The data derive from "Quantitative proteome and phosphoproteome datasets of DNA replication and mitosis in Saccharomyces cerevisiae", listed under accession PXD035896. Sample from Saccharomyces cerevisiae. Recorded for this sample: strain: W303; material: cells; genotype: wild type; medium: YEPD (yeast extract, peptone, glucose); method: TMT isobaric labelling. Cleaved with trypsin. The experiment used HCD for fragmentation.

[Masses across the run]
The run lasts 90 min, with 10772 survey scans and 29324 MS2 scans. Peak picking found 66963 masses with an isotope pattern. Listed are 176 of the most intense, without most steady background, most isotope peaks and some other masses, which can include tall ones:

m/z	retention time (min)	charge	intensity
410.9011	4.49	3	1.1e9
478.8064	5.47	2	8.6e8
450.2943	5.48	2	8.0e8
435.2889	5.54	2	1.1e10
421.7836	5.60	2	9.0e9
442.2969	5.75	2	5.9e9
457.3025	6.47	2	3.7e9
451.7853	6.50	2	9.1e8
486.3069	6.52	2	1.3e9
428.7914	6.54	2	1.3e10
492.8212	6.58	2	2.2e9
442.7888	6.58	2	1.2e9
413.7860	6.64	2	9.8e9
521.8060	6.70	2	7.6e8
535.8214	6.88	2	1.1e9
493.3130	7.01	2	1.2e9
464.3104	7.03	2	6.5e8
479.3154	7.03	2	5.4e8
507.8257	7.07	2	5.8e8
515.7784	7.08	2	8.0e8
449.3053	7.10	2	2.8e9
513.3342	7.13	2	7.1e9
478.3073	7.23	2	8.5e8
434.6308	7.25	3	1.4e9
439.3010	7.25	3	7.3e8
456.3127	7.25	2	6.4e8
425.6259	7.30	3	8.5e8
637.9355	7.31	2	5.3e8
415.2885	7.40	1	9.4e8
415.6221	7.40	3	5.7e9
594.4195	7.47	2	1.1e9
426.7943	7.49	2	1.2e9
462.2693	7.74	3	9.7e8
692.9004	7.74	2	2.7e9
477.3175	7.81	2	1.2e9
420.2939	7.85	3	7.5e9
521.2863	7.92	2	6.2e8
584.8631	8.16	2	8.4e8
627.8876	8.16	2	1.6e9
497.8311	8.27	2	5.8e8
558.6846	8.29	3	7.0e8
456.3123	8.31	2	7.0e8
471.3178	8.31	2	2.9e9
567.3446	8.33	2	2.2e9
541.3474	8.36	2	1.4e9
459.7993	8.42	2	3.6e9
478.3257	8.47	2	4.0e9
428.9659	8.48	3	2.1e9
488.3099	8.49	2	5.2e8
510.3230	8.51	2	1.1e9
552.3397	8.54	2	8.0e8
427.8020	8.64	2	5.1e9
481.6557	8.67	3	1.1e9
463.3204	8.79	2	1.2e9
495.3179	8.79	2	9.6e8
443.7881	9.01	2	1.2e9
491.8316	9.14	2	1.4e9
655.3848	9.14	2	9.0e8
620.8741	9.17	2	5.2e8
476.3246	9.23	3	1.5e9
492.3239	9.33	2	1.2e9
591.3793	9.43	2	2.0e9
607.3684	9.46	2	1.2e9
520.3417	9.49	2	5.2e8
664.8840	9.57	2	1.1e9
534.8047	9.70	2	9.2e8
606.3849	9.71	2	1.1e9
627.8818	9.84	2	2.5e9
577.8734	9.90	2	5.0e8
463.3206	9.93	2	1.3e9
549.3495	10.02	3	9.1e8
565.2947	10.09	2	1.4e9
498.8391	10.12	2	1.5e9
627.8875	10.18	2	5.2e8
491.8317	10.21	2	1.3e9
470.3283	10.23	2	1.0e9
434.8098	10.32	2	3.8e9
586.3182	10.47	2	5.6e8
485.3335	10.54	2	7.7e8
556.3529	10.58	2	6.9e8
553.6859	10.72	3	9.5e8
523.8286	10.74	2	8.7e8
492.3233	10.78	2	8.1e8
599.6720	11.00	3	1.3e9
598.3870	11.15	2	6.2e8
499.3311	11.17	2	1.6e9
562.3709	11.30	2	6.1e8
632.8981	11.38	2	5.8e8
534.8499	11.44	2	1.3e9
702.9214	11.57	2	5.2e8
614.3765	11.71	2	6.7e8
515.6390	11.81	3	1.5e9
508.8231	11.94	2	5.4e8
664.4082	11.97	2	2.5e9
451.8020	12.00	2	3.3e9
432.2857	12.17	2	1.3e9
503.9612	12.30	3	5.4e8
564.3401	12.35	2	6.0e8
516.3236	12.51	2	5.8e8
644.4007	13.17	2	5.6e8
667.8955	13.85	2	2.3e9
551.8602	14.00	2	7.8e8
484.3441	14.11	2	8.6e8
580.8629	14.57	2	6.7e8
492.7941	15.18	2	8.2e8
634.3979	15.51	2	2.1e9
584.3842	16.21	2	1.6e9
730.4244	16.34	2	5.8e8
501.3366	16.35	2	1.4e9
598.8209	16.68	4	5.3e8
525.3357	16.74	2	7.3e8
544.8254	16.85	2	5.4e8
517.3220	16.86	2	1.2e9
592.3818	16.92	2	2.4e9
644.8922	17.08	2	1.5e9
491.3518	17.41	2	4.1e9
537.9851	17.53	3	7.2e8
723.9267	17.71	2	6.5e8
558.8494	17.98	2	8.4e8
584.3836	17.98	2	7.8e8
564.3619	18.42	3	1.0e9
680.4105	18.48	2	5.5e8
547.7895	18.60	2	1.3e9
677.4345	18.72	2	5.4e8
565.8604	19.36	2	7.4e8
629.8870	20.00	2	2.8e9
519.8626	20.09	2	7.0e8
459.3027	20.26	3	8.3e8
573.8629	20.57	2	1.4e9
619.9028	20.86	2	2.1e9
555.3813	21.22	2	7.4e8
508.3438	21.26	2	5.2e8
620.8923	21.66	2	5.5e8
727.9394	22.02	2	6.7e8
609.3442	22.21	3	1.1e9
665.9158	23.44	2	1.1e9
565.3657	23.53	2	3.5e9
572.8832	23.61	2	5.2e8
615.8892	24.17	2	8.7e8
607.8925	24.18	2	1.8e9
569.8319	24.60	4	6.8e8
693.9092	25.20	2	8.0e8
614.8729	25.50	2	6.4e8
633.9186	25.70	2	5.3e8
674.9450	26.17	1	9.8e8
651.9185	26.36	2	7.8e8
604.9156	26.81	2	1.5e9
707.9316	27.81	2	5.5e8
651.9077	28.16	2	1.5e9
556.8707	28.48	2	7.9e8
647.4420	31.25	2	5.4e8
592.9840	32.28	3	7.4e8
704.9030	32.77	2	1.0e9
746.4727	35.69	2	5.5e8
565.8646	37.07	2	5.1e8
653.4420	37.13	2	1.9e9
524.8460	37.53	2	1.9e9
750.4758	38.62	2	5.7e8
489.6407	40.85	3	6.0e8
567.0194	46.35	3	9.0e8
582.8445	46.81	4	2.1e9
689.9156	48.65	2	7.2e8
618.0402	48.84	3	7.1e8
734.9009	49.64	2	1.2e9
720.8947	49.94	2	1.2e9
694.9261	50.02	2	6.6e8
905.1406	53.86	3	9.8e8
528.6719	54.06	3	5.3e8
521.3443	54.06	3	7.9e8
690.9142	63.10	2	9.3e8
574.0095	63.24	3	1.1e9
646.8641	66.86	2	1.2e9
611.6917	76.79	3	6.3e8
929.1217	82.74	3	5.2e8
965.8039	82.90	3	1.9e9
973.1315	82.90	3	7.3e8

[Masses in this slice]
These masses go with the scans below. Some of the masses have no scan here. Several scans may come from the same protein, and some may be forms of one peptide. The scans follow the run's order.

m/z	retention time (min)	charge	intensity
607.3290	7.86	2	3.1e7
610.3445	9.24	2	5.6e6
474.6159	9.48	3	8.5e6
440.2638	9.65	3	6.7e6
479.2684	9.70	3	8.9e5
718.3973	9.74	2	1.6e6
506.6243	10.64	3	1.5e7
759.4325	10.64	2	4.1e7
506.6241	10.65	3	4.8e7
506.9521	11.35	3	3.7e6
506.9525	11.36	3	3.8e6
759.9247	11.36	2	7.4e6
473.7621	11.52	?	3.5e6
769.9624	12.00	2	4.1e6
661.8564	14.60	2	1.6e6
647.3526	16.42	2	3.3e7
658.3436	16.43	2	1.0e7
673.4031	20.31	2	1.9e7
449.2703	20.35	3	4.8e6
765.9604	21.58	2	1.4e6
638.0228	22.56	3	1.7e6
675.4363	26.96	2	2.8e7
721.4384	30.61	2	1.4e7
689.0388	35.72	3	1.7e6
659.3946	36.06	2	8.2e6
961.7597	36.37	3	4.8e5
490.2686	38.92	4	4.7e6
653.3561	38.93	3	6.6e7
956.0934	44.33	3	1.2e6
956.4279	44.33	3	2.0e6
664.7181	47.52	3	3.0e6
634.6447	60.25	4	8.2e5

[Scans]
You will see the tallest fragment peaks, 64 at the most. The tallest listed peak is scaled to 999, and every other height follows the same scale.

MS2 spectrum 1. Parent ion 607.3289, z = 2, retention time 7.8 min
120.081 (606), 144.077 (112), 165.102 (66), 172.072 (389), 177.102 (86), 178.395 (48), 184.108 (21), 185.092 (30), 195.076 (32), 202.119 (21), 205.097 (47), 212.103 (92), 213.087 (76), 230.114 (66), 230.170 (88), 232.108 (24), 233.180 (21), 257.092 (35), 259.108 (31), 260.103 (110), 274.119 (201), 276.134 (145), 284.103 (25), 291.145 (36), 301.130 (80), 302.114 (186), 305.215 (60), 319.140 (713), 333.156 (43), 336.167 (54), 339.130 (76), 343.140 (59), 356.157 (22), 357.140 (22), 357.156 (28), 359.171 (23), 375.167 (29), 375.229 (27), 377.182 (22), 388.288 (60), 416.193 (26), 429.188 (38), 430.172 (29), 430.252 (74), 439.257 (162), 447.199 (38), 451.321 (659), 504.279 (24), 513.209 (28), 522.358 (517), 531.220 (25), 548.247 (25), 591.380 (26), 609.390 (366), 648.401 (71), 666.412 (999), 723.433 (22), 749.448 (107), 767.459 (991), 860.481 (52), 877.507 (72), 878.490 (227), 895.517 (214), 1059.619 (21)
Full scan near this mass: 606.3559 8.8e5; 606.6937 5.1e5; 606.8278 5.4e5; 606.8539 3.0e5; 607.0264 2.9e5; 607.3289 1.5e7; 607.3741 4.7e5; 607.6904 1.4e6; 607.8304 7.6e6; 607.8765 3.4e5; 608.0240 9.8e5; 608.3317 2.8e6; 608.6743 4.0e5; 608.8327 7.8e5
Proposed peptide: NGFQTGSAK(tmtpro) - very strong, 99%
Annotation: 451.32 y1; 522.36 y2; 609.39 y3; 666.41 y4; 767.46 y5; 895.52 y6; 172.07 b2; 319.14 b3; 447.20 b4; 548.25 b5; 591.38 y3-H2O; 648.40 y4-H2O; 749.45 y5-H2O; 375.23 y5-H2O²⁺; 877.51 y6-H2O; 878.49 y6-NH3; 439.26 y6-H2O²⁺; 301.13 b3-H2O; 302.11 b3-NH3; 429.19 b4-H2O; 430.17 b4-NH3; 531.22 b5-NH3; 144.08 a2; 291.15 a3; 177.10 int(GF-CO); 202.12 int(QT-CO); 205.10 int(GF); 212.10 int(QT-H2O); 230.11 int(QT); 276.13 int(FQ); 333.16 int(GFQ); 359.17 int(FQT-H2O); 377.18 int(FQT); 120.08 imm(F); 305.22 cleaved tag

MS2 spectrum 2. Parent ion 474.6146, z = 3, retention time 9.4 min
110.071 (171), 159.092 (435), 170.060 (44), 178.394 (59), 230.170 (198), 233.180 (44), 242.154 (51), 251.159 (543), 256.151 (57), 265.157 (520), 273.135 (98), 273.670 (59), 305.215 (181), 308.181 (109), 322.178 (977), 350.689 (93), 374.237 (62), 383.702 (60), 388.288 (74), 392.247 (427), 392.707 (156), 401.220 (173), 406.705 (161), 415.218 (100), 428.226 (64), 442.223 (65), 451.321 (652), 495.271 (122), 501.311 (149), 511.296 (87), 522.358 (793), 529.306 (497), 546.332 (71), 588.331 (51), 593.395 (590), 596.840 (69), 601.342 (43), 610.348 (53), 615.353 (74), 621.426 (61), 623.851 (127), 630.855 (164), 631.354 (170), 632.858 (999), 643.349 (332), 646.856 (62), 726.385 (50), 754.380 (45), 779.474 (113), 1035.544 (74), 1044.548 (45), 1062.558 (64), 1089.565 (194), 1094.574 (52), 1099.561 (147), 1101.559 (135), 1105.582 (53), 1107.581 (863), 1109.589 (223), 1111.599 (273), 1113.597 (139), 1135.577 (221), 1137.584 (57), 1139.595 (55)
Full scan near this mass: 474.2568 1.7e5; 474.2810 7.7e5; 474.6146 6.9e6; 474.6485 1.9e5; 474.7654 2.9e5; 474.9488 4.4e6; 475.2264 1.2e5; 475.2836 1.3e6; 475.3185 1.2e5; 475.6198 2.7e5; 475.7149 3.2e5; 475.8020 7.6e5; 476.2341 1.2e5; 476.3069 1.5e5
Proposed peptide: (tmtpro)-SHNWAAK(tmtpro) - strong, 90%
Annotation: 451.32 y1; 522.36 y2; 593.40 y3; 779.47 y4; 392.25 b1; 529.31 b2; 265.16 b2²⁺; 643.35 b3; 322.18 b3²⁺; 415.22 b4²⁺; 511.30 b2-H2O; 256.15 b2-H2O²⁺; 406.71 b4-NH3²⁺; 442.22 b5-NH3²⁺; 501.31 a2; 615.35 a3; 110.07 imm(H); 159.09 imm(W); 305.22 cleaved tag

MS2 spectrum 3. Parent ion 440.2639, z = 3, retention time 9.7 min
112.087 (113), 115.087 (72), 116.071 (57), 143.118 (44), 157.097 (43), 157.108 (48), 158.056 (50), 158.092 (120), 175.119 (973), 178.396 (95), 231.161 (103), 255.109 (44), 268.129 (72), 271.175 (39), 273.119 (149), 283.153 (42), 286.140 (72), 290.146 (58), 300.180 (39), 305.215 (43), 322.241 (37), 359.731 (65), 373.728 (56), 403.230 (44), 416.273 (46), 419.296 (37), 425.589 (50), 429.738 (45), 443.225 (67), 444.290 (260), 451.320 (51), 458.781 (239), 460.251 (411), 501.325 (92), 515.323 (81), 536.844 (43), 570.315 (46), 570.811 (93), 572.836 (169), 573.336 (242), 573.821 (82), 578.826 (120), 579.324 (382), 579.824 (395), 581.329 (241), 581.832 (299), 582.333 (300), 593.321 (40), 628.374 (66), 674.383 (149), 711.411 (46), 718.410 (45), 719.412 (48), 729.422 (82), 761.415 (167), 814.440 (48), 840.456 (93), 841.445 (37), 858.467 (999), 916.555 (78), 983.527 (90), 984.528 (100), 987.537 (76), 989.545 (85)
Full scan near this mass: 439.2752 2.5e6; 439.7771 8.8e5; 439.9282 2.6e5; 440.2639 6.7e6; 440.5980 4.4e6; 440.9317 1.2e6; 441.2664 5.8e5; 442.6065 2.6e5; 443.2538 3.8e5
Proposed peptide: (tmtpro)-RPSTIGLDR - very strong, 99%
Annotation: 175.12 y1; 290.15 y2; 403.23 y3; 460.25 y4; 573.34 y5; 674.38 y6; 761.42 y7; 858.47 y8; 429.74 y8²⁺; 231.16 b1²⁺; 373.73 b4²⁺; 916.56 b6; 458.78 b6²⁺; 515.32 b7²⁺; 572.84 b8²⁺; 157.11 y1-H2O; 158.09 y1-NH3; 273.12 y2-NH3; 443.23 y4-NH3; 840.46 y8-H2O; 841.45 y8-NH3; 271.18 b2-NH3²⁺; 628.37 b3-NH3; 729.42 b4-NH3; 268.13 int(PST-H2O); 286.14 int(PST); 112.09 imm(R-NH3); 305.22 cleaved tag

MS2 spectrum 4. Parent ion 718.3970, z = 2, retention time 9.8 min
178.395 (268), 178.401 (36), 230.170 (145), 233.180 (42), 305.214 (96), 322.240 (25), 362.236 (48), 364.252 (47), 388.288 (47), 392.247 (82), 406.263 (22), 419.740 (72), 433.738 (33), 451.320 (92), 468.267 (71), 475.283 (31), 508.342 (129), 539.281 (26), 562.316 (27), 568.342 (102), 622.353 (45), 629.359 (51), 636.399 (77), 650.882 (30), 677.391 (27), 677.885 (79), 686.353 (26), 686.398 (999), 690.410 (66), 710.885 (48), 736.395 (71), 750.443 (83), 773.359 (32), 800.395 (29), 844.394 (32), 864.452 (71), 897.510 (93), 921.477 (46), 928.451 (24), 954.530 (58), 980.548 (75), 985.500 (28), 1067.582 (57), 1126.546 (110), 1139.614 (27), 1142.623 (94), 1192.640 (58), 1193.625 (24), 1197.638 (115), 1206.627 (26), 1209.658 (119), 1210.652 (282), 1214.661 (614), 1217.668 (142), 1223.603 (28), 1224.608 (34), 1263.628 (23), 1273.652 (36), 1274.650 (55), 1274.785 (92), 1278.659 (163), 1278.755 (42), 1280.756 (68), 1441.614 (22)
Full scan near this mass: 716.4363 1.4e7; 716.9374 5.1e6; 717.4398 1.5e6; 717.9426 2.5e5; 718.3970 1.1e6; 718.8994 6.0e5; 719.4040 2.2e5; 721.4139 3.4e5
Proposed peptide: (tmtpro)-SM(ox)FNQGK(tmtpro) - strong, 90%
Annotation: 451.32 y1; 508.34 y2; 636.40 y3; 750.44 y4; 897.51 y5; 392.25 b1; 539.28 b2; 686.35 b3; 800.40 b4; 928.45 b5; 980.55 y6-CH4SO; 475.28 b2-CH4SO; 622.35 b3-CH4SO; 736.40 b4-CH4SO; 864.45 b5-CH4SO; 921.48 b6-CH4SO; 364.25 a1; 686.40 precursor-CH4SO²⁺; 305.21 cleaved tag

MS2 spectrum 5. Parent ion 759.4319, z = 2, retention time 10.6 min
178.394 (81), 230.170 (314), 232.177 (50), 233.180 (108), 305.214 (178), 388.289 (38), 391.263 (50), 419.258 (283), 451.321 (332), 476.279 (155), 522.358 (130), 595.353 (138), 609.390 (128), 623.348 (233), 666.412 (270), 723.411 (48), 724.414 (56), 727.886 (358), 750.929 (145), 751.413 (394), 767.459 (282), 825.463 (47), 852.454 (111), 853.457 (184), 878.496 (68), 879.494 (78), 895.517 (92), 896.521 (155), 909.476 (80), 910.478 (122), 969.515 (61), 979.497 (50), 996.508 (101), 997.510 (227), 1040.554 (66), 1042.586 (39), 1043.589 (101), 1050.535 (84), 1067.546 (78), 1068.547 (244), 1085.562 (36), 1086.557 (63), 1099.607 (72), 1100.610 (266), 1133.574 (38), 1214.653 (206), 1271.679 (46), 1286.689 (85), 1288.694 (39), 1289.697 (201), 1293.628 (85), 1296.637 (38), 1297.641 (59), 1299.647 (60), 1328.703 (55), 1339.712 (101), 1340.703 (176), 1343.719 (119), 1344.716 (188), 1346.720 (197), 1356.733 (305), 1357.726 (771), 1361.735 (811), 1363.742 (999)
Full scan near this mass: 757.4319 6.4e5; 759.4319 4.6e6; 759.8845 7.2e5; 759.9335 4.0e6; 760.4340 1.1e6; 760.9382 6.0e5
Against scan 1, this peptide measures about 304.21 Da heavier. Recurring here: scan 1's y1, y2, y3, y4, y5 and y6. Shifted by that mass: that scan's b2 to 476.28, b3 to 623.35, b4 to 751.41, b5 to 852.45.
Proposed peptide: (tmtpro)-NGFQTGSAK(tmtpro) - very strong, 99%
Annotation: 451.32 y1; 522.36 y2; 609.39 y3; 666.41 y4; 767.46 y5; 895.52 y6; 1042.59 y7; 1099.61 y8; 419.26 b1; 476.28 b2; 623.35 b3; 751.41 b4; 852.45 b5; 909.48 b6; 996.51 b7; 1067.55 b8; 878.50 y6-NH3; 391.26 a1; 595.35 a3; 723.41 a4; 305.21 cleaved tag

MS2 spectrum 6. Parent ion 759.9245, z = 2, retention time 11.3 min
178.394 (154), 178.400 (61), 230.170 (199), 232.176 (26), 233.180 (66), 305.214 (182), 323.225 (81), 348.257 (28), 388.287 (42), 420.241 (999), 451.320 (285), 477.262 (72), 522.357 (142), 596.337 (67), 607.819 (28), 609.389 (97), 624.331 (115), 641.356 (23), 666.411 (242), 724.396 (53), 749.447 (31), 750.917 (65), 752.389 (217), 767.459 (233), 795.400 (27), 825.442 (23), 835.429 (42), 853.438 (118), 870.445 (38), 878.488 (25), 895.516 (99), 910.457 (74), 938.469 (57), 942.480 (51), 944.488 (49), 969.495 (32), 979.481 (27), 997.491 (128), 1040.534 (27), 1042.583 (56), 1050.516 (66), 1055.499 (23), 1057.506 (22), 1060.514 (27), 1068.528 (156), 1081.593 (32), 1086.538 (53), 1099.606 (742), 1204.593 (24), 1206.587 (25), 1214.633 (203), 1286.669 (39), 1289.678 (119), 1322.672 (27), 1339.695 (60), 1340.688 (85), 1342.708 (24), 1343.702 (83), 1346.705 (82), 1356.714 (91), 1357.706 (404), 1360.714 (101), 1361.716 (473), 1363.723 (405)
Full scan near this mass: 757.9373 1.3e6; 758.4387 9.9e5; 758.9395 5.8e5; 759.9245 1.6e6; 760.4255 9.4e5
Against scan 5, the neutral mass is about 0.99 Da heavier. The peaks in common include that scan's y1, y2, y3, y4, y5, y6, y7 and y8. Shifted by that mass: that scan's b1 to 420.24, b2 to 477.26, b3 to 624.33, b4 to 752.39, b5 to 853.44.
Proposed peptide: (tmtpro)-N(deam)GFQTGSAK(tmtpro) - very strong, 99%
Annotation: 451.32 y1; 522.36 y2; 609.39 y3; 666.41 y4; 767.46 y5; 895.52 y6; 1042.58 y7; 1099.61 y8; 420.24 b1; 477.26 b2; 624.33 b3; 752.39 b4; 853.44 b5; 910.46 b6; 997.49 b7; 1068.53 b8; 749.45 y5-H2O; 878.49 y6-NH3; 1081.59 y8-H2O; 835.43 b5-H2O; 979.48 b7-H2O; 1050.52 b8-H2O; 596.34 a3; 724.40 a4; 825.44 a5; 969.50 a7; 1040.53 a8; 750.92 precursor-H2O²⁺; 305.21 cleaved tag

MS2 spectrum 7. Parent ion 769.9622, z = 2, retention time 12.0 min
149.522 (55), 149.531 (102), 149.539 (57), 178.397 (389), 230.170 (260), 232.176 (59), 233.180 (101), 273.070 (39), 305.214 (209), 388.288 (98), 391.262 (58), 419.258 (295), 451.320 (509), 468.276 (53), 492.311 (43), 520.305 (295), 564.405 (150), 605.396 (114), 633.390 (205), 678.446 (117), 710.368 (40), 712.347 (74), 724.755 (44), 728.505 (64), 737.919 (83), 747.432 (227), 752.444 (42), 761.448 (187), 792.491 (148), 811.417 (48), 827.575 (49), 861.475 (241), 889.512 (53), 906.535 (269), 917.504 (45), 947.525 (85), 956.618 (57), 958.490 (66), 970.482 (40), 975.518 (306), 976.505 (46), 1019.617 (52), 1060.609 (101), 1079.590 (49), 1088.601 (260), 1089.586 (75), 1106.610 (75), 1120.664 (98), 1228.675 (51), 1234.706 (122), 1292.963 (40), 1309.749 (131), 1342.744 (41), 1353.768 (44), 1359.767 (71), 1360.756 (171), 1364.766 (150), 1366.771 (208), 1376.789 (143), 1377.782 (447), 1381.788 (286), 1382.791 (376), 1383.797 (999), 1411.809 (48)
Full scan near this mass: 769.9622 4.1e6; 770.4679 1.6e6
Proposed peptide: (tmtpro)-NTINNNIK(tmtpro) - very strong, 99%
Annotation: 451.32 y1; 564.41 y2; 678.45 y3; 792.49 y4; 906.54 y5; 1019.62 y6; 1120.66 y7; 419.26 b1; 520.31 b2; 633.39 b3; 747.43 b4; 861.48 b5; 975.52 b6; 1088.60 b7; 889.51 y5-NH3; 958.49 b6-NH3; 391.26 a1; 492.31 a2; 605.40 a3; 947.53 a6; 1060.61 a7; 761.45 precursor-NH3²⁺; 305.21 cleaved tag

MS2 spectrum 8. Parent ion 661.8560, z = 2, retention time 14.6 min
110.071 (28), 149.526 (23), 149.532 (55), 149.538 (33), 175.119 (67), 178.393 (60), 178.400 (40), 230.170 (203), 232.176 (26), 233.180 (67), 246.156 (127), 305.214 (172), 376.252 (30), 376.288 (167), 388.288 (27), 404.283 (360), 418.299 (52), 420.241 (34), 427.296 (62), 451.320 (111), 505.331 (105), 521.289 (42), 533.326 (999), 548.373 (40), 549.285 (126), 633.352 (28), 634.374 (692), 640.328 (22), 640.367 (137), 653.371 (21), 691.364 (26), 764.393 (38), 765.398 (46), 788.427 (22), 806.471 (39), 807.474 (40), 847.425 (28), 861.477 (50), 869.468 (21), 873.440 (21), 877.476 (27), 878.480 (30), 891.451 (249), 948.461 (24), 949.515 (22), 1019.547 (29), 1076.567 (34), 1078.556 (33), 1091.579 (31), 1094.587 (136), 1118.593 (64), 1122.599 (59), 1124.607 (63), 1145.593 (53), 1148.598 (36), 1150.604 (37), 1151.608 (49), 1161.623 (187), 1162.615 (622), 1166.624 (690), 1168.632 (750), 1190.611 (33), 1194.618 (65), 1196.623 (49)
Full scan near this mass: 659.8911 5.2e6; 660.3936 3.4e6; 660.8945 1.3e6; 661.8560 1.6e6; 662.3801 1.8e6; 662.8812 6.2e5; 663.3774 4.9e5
Proposed peptide: (tmtpro)-AQEMLAEAR - weak, 60%
Annotation: 175.12 y1; 246.16 y2; 376.25 b1; 633.35 b3; 764.39 b4; 877.48 b5; 1148.60 b8; 305.21 cleaved tag; 878.48 b5 M+1

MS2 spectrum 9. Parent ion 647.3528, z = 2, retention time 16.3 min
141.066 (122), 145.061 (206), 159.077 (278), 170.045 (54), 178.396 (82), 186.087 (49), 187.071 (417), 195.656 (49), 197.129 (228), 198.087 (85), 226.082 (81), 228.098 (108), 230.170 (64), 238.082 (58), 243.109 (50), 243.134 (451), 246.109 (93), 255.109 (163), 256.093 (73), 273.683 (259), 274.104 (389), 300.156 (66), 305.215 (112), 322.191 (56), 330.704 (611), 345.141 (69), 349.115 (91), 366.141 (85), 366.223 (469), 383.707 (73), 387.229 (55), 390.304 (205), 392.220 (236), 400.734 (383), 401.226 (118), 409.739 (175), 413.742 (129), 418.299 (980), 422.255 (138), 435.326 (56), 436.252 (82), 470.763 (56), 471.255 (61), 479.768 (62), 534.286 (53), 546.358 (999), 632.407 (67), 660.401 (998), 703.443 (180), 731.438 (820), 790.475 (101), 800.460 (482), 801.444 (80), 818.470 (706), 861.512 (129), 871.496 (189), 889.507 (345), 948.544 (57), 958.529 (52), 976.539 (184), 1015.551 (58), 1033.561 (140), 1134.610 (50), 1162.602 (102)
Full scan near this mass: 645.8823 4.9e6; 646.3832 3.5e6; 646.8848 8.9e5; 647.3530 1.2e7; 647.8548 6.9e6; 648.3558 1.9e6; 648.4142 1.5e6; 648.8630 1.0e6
Proposed peptide: (tmtpro)-IQNASASGEI - very strong, 99%
Annotation: 418.30 b1; 546.36 b2; 660.40 b3; 731.44 b4; 818.47 b5; 889.51 b6; 976.54 b7; 1033.56 b8; 1162.60 b9; 243.13 y2-H2O; 300.16 y3-H2O; 800.46 b5-H2O; 801.44 b5-NH3; 871.50 b6-H2O; 958.53 b7-H2O; 1015.55 b8-H2O; 390.30 a1; 632.41 a3; 703.44 a4; 790.48 a5; 861.51 a6; 948.54 a7; 1134.61 a9; 141.07 int(AS-H2O); 145.06 int(SG); 159.08 int(AS); 186.09 int(NA); 187.07 int(GE); 228.10 int(SAS-H2O); 243.11 int(QN); 246.11 int(SAS); 256.09 int(SGE-H2O); 274.10 int(SGE); 345.14 int(ASGE); 305.22 cleaved tag

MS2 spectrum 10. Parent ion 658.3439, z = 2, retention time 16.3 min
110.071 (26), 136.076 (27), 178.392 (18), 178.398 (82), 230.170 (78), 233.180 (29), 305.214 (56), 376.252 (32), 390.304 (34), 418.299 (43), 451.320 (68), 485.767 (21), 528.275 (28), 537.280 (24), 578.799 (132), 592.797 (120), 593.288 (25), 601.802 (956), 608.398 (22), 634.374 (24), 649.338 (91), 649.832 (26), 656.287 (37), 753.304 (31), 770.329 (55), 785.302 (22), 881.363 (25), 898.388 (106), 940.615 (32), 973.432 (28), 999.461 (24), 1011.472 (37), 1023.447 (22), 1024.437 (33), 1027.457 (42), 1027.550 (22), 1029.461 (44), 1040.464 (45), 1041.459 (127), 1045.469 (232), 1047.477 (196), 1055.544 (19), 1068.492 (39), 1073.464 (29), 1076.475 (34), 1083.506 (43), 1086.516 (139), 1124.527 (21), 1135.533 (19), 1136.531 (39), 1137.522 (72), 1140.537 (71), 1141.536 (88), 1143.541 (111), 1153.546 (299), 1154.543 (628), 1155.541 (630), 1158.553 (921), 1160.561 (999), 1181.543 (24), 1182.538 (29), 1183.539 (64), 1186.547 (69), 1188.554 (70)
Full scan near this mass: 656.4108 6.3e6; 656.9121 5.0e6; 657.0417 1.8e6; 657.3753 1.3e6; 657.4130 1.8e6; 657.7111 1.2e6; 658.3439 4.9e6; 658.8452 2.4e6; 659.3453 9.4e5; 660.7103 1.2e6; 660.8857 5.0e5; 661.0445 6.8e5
Proposed peptide: (tmtpro)-IQNASASGEI + a sodium ion in place of a proton (+21.982 Da) (site open) - weak, 40%
Annotation: 656.29 y7; 770.33 y8; 898.39 y9; 418.30 b1; 753.30 y8-NH3; 881.36 y9-NH3; 390.30 a1; 649.34 precursor-H2O²⁺; 649.83 precursor-NH3²⁺; 305.21 cleaved tag

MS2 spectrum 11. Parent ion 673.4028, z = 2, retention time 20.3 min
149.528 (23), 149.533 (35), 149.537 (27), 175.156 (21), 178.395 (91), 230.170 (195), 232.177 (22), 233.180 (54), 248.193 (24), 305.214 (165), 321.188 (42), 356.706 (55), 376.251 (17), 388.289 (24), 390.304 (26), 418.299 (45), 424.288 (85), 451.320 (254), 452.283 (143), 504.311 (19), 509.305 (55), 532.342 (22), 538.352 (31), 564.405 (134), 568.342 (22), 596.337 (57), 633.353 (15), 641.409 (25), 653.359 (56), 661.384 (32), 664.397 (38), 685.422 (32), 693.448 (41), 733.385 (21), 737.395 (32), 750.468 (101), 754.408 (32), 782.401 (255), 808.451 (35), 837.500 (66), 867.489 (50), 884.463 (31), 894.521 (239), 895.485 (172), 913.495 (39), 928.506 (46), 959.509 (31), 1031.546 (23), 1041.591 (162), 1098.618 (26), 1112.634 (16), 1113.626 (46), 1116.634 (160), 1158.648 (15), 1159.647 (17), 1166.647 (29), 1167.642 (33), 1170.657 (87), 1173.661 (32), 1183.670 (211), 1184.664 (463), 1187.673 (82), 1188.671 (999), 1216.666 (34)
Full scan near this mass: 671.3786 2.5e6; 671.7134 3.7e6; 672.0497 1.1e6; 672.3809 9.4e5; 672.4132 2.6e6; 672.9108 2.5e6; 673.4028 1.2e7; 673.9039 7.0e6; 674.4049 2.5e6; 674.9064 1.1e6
Proposed peptide: (tmtpro)-FGSGELK(tmtpro) - very strong, 99%
Annotation: 451.32 y1; 564.41 y2; 693.45 y3; 750.47 y4; 837.50 y5; 894.52 y6; 452.28 b1; 509.31 b2; 596.34 b3; 653.36 b4; 782.40 b5; 895.49 b6; 424.29 a1; 568.34 a3; 754.41 a5; 867.49 a6; 664.40 precursor-H2O²⁺; 305.21 cleaved tag

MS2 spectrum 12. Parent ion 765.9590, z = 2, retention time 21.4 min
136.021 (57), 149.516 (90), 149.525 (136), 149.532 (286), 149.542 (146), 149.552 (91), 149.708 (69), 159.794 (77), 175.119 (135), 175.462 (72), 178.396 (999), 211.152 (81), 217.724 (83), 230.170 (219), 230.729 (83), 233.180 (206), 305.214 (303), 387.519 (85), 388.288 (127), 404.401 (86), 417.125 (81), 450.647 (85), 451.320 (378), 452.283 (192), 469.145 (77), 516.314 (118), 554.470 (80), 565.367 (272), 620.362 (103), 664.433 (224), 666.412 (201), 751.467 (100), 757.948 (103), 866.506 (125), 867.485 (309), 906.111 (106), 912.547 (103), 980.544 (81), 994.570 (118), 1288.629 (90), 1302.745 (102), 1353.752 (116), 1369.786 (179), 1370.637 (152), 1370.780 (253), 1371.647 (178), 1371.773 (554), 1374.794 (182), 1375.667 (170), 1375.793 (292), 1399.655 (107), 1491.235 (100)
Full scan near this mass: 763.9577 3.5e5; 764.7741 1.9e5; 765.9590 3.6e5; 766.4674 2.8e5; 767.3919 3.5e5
Proposed peptide: (tmtpro)-FIVSNQSK(tmtpro) - moderate, 80%
Annotation: 451.32 y1; 666.41 y3; 867.49 y5; 452.28 b1; 565.37 b2; 664.43 b3; 751.47 b4; 305.21 cleaved tag

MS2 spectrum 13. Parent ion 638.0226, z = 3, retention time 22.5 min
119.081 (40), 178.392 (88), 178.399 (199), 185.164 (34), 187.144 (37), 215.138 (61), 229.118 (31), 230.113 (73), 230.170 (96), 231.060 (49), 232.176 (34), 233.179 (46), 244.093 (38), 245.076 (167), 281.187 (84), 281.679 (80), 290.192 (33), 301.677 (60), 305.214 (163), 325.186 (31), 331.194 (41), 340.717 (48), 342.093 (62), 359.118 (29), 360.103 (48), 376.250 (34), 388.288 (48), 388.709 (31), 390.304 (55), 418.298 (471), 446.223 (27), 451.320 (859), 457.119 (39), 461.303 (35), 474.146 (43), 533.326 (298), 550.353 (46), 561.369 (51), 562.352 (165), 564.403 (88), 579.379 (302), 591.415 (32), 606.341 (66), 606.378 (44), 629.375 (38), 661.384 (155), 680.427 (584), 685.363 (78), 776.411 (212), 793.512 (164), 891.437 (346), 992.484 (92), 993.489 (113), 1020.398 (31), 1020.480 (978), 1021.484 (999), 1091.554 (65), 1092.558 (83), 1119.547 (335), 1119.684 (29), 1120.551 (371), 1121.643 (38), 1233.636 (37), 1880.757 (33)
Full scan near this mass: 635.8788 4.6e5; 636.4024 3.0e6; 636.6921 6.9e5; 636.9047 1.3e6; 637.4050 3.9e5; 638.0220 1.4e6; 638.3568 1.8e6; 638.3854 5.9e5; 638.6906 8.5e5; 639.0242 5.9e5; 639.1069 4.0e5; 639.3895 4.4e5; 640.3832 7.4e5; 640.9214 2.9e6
Proposed peptide: (tmtpro)-IDQDDEVITQK(tmtpro) - very strong, 99%
Annotation: 451.32 y1; 579.38 y2; 290.19 y2²⁺; 680.43 y3; 340.72 y3²⁺; 793.51 y4; 418.30 b1; 533.33 b2; 661.38 b3; 776.41 b4; 891.44 b5; 1020.48 b6; 1119.55 b7; 561.37 y2-H2O; 562.35 y2-NH3; 281.68 y2-NH3²⁺; 390.30 a1; 992.48 a6; 1091.55 a7; 187.14 int(IT-CO); 215.14 int(IT); 229.12 int(EV); 230.11 int(TQ); 231.06 int(DD); 244.09 int(DQ); 245.08 int(DE); 342.09 int(DDE-H2O); 359.12 int(DQD); 360.10 int(DDE); 474.15 int(DQDD); 305.21 cleaved tag; 993.49 a6 M+1; 1021.48 b6 M+1; 1092.56 a7 M+1; 1120.55 b7 M+1

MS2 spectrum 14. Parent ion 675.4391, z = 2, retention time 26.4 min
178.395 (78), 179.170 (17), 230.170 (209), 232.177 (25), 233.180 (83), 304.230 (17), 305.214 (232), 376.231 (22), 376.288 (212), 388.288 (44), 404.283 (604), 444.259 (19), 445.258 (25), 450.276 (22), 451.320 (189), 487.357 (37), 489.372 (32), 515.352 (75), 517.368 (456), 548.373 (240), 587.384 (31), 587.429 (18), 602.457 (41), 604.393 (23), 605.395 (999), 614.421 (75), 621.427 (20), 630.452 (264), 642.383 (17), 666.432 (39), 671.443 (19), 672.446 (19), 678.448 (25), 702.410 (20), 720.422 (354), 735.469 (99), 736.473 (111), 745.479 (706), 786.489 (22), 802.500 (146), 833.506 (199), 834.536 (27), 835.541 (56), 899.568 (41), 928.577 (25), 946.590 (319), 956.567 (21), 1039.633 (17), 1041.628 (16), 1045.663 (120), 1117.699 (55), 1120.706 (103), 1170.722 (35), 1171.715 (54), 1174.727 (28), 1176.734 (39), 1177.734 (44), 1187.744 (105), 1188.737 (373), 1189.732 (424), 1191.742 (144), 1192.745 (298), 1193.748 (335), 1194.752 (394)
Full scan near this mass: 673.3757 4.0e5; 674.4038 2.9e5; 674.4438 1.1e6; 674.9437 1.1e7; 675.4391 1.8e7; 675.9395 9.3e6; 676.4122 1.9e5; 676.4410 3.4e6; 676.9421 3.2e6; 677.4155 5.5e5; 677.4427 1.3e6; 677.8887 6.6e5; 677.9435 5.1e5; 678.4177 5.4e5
Proposed peptide: (tmtpro)-VLIDGPK(tmtpro) - very strong, 99%
Annotation: 451.32 y1; 548.37 y2; 605.40 y3; 720.42 y4; 833.51 y5; 946.59 y6; 404.28 b1; 517.37 b2; 630.45 b3; 745.48 b4; 802.50 b5; 587.38 y3-H2O; 702.41 y4-H2O; 928.58 y6-H2O; 376.29 a1; 489.37 a2; 602.46 a3; 666.43 precursor-H2O²⁺; 305.21 cleaved tag

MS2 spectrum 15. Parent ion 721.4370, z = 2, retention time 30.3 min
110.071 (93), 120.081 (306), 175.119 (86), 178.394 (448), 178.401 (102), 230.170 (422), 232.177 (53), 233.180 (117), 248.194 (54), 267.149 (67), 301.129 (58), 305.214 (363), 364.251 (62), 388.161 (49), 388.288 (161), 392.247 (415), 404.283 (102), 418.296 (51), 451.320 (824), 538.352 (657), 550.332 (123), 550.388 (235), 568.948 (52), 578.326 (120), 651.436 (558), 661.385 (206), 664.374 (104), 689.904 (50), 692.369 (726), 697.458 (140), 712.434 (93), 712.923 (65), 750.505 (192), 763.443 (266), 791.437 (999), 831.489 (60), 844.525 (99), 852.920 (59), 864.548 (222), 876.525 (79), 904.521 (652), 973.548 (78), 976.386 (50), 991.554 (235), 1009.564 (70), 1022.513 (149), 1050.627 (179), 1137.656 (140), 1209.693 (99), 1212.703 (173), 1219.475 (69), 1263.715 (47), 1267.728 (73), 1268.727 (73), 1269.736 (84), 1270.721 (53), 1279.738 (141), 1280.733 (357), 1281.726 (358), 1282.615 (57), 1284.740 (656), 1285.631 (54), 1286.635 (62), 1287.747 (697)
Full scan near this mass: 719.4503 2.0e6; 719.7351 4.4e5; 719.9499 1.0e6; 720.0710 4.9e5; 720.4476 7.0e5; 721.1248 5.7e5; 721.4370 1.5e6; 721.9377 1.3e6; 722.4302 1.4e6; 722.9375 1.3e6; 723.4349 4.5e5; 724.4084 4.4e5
Proposed peptide: (tmtpro)-SWNVISK(tmtpro) - very strong, 99%
Annotation: 451.32 y1; 538.35 y2; 651.44 y3; 750.51 y4; 864.55 y5; 1050.63 y6; 392.25 b1; 578.33 b2; 692.37 b3; 791.44 b4; 904.52 b5; 991.55 b6; 973.55 b6-H2O; 364.25 a1; 550.33 a2; 664.37 a3; 763.44 a4; 876.53 a5; 712.43 precursor-H2O²⁺; 712.92 precursor-NH3²⁺; 301.13 int(WN); 305.21 cleaved tag

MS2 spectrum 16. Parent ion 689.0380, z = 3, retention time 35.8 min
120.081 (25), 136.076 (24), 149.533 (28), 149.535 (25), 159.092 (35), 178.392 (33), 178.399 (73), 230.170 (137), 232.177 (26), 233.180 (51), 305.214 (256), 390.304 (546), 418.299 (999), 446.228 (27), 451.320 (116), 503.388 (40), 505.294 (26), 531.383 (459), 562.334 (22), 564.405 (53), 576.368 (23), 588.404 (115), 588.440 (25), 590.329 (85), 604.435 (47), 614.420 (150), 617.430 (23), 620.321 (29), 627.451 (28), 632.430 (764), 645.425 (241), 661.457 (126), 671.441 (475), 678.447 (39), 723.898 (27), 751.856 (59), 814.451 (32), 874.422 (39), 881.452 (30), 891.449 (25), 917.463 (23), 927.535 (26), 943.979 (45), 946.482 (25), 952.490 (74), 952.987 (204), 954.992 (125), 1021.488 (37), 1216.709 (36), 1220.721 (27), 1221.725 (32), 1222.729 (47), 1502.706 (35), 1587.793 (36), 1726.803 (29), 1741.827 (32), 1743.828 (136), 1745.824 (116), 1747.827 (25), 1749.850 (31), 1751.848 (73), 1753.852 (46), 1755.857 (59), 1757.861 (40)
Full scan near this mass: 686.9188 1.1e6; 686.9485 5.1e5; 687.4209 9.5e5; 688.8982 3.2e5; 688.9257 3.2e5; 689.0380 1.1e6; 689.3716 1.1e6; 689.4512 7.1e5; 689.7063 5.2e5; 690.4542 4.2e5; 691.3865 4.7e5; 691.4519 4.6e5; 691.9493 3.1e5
Proposed peptide: (tmtpro)-AEDRDFWYNIK(tmtpro) - strong, 90%
Annotation: 451.32 y1; 564.41 y2; 678.45 y3; 505.29 b2; 620.32 b3; 891.45 b5; 446.23 b5²⁺; 874.42 b5-NH3; 1021.49 b6-NH3; 120.08 imm(F); 136.08 imm(Y); 159.09 imm(W); 305.21 cleaved tag

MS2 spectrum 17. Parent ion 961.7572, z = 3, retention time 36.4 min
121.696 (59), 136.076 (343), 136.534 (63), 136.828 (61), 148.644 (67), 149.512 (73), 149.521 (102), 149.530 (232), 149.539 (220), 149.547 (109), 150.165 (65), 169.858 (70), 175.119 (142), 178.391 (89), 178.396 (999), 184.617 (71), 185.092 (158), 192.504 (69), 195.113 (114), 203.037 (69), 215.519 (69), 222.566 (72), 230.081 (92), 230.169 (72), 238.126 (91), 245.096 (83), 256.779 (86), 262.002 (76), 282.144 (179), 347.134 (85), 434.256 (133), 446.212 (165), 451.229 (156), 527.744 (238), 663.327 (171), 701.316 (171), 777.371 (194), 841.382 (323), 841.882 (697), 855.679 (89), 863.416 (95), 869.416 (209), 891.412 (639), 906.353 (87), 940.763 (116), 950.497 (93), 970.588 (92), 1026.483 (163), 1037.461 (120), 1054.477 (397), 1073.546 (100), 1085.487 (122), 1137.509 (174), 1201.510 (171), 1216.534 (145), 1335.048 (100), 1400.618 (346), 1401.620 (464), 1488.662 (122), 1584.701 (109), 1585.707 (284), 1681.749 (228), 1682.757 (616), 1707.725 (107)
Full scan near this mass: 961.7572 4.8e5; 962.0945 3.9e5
Proposed peptide: (tmtpro)-ENDNNYM(ox)PPSPSMSESSMIFER via the M+1 peak - very strong, 99%
Annotation: 175.12 y1; 451.23 y3; 869.42 y7; 1085.49 y9; 1216.53 y10; 1400.62 y12; 1584.70 y14; 1681.75 y15; 841.38 y15²⁺; 434.26 b1; 663.33 b3; 777.37 b4; 891.41 b5; 1054.48 b6; 1201.51 b7; 1137.51 b7-CH4SO; 863.42 a5; 1026.48 a6; 282.14 int(PPS); 136.08 imm(Y); 841.88 y15²⁺ M+1; 1401.62 y12 M+1; 1585.71 y14 M+1; 1682.76 y15 M+1

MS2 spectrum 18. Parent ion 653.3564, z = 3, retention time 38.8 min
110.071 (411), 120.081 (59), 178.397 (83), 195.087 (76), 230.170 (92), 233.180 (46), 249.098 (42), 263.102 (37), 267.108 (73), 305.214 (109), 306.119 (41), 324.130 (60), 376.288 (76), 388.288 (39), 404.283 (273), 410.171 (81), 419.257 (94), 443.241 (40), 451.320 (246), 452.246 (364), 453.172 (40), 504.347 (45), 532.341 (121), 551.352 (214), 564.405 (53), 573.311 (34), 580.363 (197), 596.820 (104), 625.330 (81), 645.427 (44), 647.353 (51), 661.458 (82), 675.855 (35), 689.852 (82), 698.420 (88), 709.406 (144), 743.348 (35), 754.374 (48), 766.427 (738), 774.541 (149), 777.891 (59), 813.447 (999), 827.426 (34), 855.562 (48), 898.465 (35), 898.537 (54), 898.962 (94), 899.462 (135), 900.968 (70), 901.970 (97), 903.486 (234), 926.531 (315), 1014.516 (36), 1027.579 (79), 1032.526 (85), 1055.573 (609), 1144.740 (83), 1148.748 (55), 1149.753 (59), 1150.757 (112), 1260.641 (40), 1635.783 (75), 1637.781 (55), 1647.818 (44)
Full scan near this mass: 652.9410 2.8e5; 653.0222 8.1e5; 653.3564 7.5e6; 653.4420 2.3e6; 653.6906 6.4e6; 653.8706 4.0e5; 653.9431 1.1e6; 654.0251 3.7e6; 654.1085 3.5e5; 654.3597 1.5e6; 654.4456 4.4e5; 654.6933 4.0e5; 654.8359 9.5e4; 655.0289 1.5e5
Proposed peptide: (tmtpro)-VFFDIEHGEEK(tmtpro) - very strong, 99%
Annotation: 451.32 y1; 580.36 y2; 709.41 y3; 766.43 y4; 903.49 y5; 452.25 y5²⁺; 1032.53 y6; 573.31 y7²⁺; 1260.64 y8; 777.89 y10²⁺; 404.28 b1; 551.35 b2; 698.42 b3; 813.45 b4; 926.53 b5; 1055.57 b6; 596.82 b7²⁺; 625.33 b8²⁺; 689.85 b9²⁺; 754.37 b10²⁺; 443.24 y5-H2O²⁺; 1014.52 y6-H2O; 376.29 a1; 898.54 a5; 1027.58 a6; 647.35 precursor-H2O³⁺; 195.09 int(HG); 249.10 int(EH-H2O); 263.10 int(FD); 267.11 int(EH); 306.12 int(EHG-H2O); 324.13 int(EHG); 410.17 int(FFD); 453.17 int(EHGE); 110.07 imm(H); 120.08 imm(F); 305.21 cleaved tag

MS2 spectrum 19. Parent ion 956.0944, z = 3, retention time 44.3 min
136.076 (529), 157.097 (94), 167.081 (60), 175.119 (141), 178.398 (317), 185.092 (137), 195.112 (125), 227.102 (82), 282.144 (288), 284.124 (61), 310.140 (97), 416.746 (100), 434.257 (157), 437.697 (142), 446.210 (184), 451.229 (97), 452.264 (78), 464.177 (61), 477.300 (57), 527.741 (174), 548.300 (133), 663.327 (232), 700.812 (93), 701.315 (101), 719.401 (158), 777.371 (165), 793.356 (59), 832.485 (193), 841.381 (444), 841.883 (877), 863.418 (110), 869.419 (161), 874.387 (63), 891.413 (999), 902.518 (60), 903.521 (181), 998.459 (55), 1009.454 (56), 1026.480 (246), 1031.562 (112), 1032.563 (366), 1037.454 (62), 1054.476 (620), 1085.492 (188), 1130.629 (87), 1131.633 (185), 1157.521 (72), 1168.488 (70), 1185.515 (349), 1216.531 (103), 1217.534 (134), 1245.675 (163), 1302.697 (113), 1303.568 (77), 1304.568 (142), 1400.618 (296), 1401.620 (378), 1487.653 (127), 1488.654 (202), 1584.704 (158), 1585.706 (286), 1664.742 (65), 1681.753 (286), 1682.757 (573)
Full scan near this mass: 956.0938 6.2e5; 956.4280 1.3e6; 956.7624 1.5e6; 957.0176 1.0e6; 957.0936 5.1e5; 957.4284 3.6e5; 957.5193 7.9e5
Proposed peptide: (tmtpro)-ENDNNYMPPSPSMSESSMIFER - very strong, 99%
Annotation: 175.12 y1; 451.23 y3; 869.42 y7; 998.46 y8; 1085.49 y9; 1216.53 y10; 1303.57 y11; 1400.62 y12; 700.81 y12²⁺; 1487.65 y13; 1584.70 y14; 1681.75 y15; 841.38 y15²⁺; 434.26 b1; 548.30 b2; 663.33 b3; 777.37 b4; 891.41 b5; 1054.48 b6; 1185.52 b7; 1664.74 y15-NH3; 874.39 b5-NH3; 1037.45 b6-NH3; 1168.49 b7-NH3; 863.42 a5; 1026.48 a6; 1157.52 a7; 157.10 int(PS-CO); 167.08 int(PS-H2O); 185.09 int(PS); 195.11 int(PP); 282.14 int(PPS); 136.08 imm(Y); 701.32 y12²⁺ M+1; 841.88 y15²⁺ M+1; 1217.53 y10 M+1; 1401.62 y12 M+1; 1488.65 y13 M+1; 1585.71 y14 M+1; 1682.76 y15 M+1

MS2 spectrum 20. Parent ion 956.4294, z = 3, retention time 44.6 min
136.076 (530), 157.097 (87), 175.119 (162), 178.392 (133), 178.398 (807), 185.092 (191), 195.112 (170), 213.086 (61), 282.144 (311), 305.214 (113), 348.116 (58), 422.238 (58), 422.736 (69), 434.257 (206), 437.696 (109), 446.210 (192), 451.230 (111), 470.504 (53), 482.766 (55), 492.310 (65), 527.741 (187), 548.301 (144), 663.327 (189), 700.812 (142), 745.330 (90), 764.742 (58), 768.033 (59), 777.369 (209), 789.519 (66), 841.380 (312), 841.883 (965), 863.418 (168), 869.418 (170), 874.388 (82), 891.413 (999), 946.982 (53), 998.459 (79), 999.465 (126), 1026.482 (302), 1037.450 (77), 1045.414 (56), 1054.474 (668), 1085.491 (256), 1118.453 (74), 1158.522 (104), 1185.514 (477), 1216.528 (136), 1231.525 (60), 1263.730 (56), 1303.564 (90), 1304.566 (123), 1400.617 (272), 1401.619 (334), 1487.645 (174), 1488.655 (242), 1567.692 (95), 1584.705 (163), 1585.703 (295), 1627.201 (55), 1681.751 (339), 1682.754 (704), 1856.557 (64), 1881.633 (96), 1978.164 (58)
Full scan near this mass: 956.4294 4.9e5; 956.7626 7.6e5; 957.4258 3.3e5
Proposed peptide: (tmtpro)-ENDNNYMPPSPSMSESSMIFER via the M+1 peak - very strong, 99%
Annotation: 175.12 y1; 451.23 y3; 869.42 y7; 998.46 y8; 1085.49 y9; 1216.53 y10; 1303.56 y11; 1400.62 y12; 700.81 y12²⁺; 1487.65 y13; 1584.71 y14; 1681.75 y15; 841.38 y15²⁺; 434.26 b1; 548.30 b2; 663.33 b3; 777.37 b4; 891.41 b5; 1054.47 b6; 1185.51 b7; 874.39 b5-NH3; 1037.45 b6-NH3; 863.42 a5; 1026.48 a6; 157.10 int(PS-CO); 185.09 int(PS); 195.11 int(PP); 282.14 int(PPS); 136.08 imm(Y); 305.21 cleaved tag; 841.88 y15²⁺ M+1; 999.47 y8 M+1; 1304.57 y11 M+1; 1401.62 y12 M+1; 1488.66 y13 M+1; 1585.70 y14 M+1; 1682.75 y15 M+1

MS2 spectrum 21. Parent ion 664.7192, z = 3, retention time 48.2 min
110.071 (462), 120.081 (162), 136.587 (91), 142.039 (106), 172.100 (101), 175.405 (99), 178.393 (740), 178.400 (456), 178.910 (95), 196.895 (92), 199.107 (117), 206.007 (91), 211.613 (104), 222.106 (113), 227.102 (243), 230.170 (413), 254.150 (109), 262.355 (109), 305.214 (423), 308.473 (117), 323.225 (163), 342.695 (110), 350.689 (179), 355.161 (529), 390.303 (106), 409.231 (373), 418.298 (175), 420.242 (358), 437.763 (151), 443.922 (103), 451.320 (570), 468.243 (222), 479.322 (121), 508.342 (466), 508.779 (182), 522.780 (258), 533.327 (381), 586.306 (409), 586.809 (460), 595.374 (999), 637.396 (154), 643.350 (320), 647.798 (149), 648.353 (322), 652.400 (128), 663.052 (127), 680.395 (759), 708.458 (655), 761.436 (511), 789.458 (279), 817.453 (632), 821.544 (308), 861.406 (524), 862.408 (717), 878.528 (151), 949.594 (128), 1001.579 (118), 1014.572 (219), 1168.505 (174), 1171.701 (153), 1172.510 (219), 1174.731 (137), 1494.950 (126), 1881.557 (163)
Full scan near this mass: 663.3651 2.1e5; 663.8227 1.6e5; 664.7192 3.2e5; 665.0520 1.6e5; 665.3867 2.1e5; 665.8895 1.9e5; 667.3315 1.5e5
Proposed peptide: (tmtpro)-DLFHPEQLISGK(tmtpro) - very strong, 99%
Annotation: 451.32 y1; 508.34 y2; 595.37 y3; 708.46 y4; 821.54 y5; 949.59 y6; 420.24 b1; 533.33 b2; 680.40 b3; 817.45 b4; 409.23 b4²⁺; 586.31 b7²⁺; 652.40 a3; 789.46 a4; 355.16 int(PEQ); 468.24 int(PEQL); 110.07 imm(H); 120.08 imm(F); 305.21 cleaved tag; 586.81 b7²⁺ M+1

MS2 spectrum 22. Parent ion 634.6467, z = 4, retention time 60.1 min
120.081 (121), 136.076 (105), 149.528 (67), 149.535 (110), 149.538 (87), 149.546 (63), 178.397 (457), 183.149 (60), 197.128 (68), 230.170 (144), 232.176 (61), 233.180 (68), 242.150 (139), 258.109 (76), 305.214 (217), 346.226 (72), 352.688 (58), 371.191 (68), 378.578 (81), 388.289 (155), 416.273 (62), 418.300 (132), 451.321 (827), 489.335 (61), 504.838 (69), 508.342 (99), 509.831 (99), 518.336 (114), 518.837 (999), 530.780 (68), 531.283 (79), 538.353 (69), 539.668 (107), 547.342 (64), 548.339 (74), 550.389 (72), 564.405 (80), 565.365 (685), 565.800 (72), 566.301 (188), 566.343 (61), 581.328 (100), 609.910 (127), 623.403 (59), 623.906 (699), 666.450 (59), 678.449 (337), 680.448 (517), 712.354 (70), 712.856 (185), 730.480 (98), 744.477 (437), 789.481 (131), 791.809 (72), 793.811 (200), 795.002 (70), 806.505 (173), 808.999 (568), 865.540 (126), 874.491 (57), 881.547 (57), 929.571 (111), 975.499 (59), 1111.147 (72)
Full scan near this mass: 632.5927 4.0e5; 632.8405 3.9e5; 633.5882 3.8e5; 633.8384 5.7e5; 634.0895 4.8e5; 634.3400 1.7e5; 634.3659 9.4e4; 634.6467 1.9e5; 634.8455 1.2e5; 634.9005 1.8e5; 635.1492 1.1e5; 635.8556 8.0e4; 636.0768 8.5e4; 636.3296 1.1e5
Proposed peptide: (tmtpro)-IEGK(tmtpro)PLLQELQLNK(tmtpro) - very strong, 99%
Annotation: 451.32 y1; 565.37 y2; 678.45 y3; 806.51 y4; 418.30 b1; 547.34 b2; 518.84 b4²⁺; 623.91 b6²⁺; 680.45 b7²⁺; 744.48 b8²⁺; 809.00 b9²⁺; 865.54 b10²⁺; 929.57 b11²⁺; 548.34 y2-NH3; 789.48 y4-NH3; 509.83 b4-H2O²⁺; 242.15 int(LQ); 258.11 int(QE); 371.19 int(LQE); 581.33 int(PLLQE); 305.21 cleaved tag

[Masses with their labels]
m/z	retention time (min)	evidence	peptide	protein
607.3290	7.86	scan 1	NGFQTGSAK(tmtpro)	RPL37B
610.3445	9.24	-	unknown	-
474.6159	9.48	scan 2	(tmtpro)-SHNWAAK(tmtpro)	RPL37B
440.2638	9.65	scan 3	(tmtpro)-RPSTIGLDR	VHS2
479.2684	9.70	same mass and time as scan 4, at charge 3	(tmtpro)-SM(ox)FNQGK(tmtpro)	SML1
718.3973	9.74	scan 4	(tmtpro)-SM(ox)FNQGK(tmtpro)	SML1
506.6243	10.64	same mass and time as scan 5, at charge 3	(tmtpro)-NGFQTGSAK(tmtpro)	RPL37B
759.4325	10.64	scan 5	(tmtpro)-NGFQTGSAK(tmtpro)	RPL37B
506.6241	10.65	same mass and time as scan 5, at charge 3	(tmtpro)-NGFQTGSAK(tmtpro)	RPL37B
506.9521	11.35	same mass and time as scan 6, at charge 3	(tmtpro)-N(deam)GFQTGSAK(tmtpro)	RPL37B
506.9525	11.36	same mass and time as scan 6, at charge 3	(tmtpro)-N(deam)GFQTGSAK(tmtpro)	RPL37B
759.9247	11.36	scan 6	(tmtpro)-N(deam)GFQTGSAK(tmtpro)	RPL37B
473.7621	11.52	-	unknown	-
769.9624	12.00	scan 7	(tmtpro)-NTINNNIK(tmtpro)	VHS2
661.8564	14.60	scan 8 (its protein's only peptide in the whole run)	(tmtpro)-AQEMLAEAR (uncertain)	BOI2, if the peptide is right (rests on one peptide)
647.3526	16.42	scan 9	(tmtpro)-IQNASASGEI	TIM13
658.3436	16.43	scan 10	(tmtpro)-IQNASASGEI and a sodium ion in place of a proton (+21.982 Da), position not fixed by the fragments (only a guess)	TIM13, if the peptide is right
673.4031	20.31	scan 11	(tmtpro)-FGSGELK(tmtpro)	SML1
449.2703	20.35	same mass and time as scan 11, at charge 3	(tmtpro)-FGSGELK(tmtpro)	SML1
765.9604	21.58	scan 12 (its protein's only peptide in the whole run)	(tmtpro)-FIVSNQSK(tmtpro) (uncertain)	ISA1, if the peptide is right (rests on one peptide)
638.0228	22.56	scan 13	(tmtpro)-IDQDDEVITQK(tmtpro)	CPR2
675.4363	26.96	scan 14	(tmtpro)-VLIDGPK(tmtpro)	RPL14A (or a close relative)
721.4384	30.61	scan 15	(tmtpro)-SWNVISK(tmtpro)	TIM13
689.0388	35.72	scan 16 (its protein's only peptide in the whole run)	(tmtpro)-AEDRDFWYNIK(tmtpro)	YMR090W (rests on one peptide)
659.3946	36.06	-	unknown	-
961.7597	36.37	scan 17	(tmtpro)-ENDNNYM(ox)PPSPSMSESSMIFER via the M+1 peak	VHS2
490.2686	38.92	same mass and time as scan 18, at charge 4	(tmtpro)-VFFDIEHGEEK(tmtpro)	CPR2
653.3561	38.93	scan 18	(tmtpro)-VFFDIEHGEEK(tmtpro)	CPR2
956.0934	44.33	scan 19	(tmtpro)-ENDNNYMPPSPSMSESSMIFER	VHS2
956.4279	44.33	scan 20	(tmtpro)-ENDNNYMPPSPSMSESSMIFER via the M+1 peak	VHS2
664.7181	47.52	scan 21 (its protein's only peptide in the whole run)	(tmtpro)-DLFHPEQLISGK(tmtpro)	TUB1 (rests on one peptide)
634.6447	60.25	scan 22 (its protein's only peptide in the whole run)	(tmtpro)-IEGK(tmtpro)PLLQELQLNK(tmtpro)	RBS1 (rests on one peptide)

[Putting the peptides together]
- Scans 1, 2, 5 and 6: 2 peptides of Large ribosomal subunit protein eL37B (RPL37B, P51402). These scans cover residues 46-52 and 76-84 of its 88 residues.
- Scans 3, 7, 17, 19 and 20: 3 peptides of Protein VHS2 (VHS2, P40463). These scans cover residues 19-40, 157-165 and 400-407 of its 436 residues.
- Scans 4 and 11: 2 peptides of Ribonucleotide reductase inhibitor protein SML1 (SML1, Q04964). These scans cover residues 85-98 of its 104 residues.
- Scans 9 and 15: 2 peptides of Mitochondrial import inner membrane translocase subunit TIM13 (TIM13, P53299). These scans cover residues 84-90 and 96-105 of its 105 residues. Scan 10 may belong here too.
- Scans 13 and 18: 2 peptides of Peptidyl-prolyl cis-trans isomerase B (CPR2, P23285). These scans cover residues 27-48 of its 205 residues.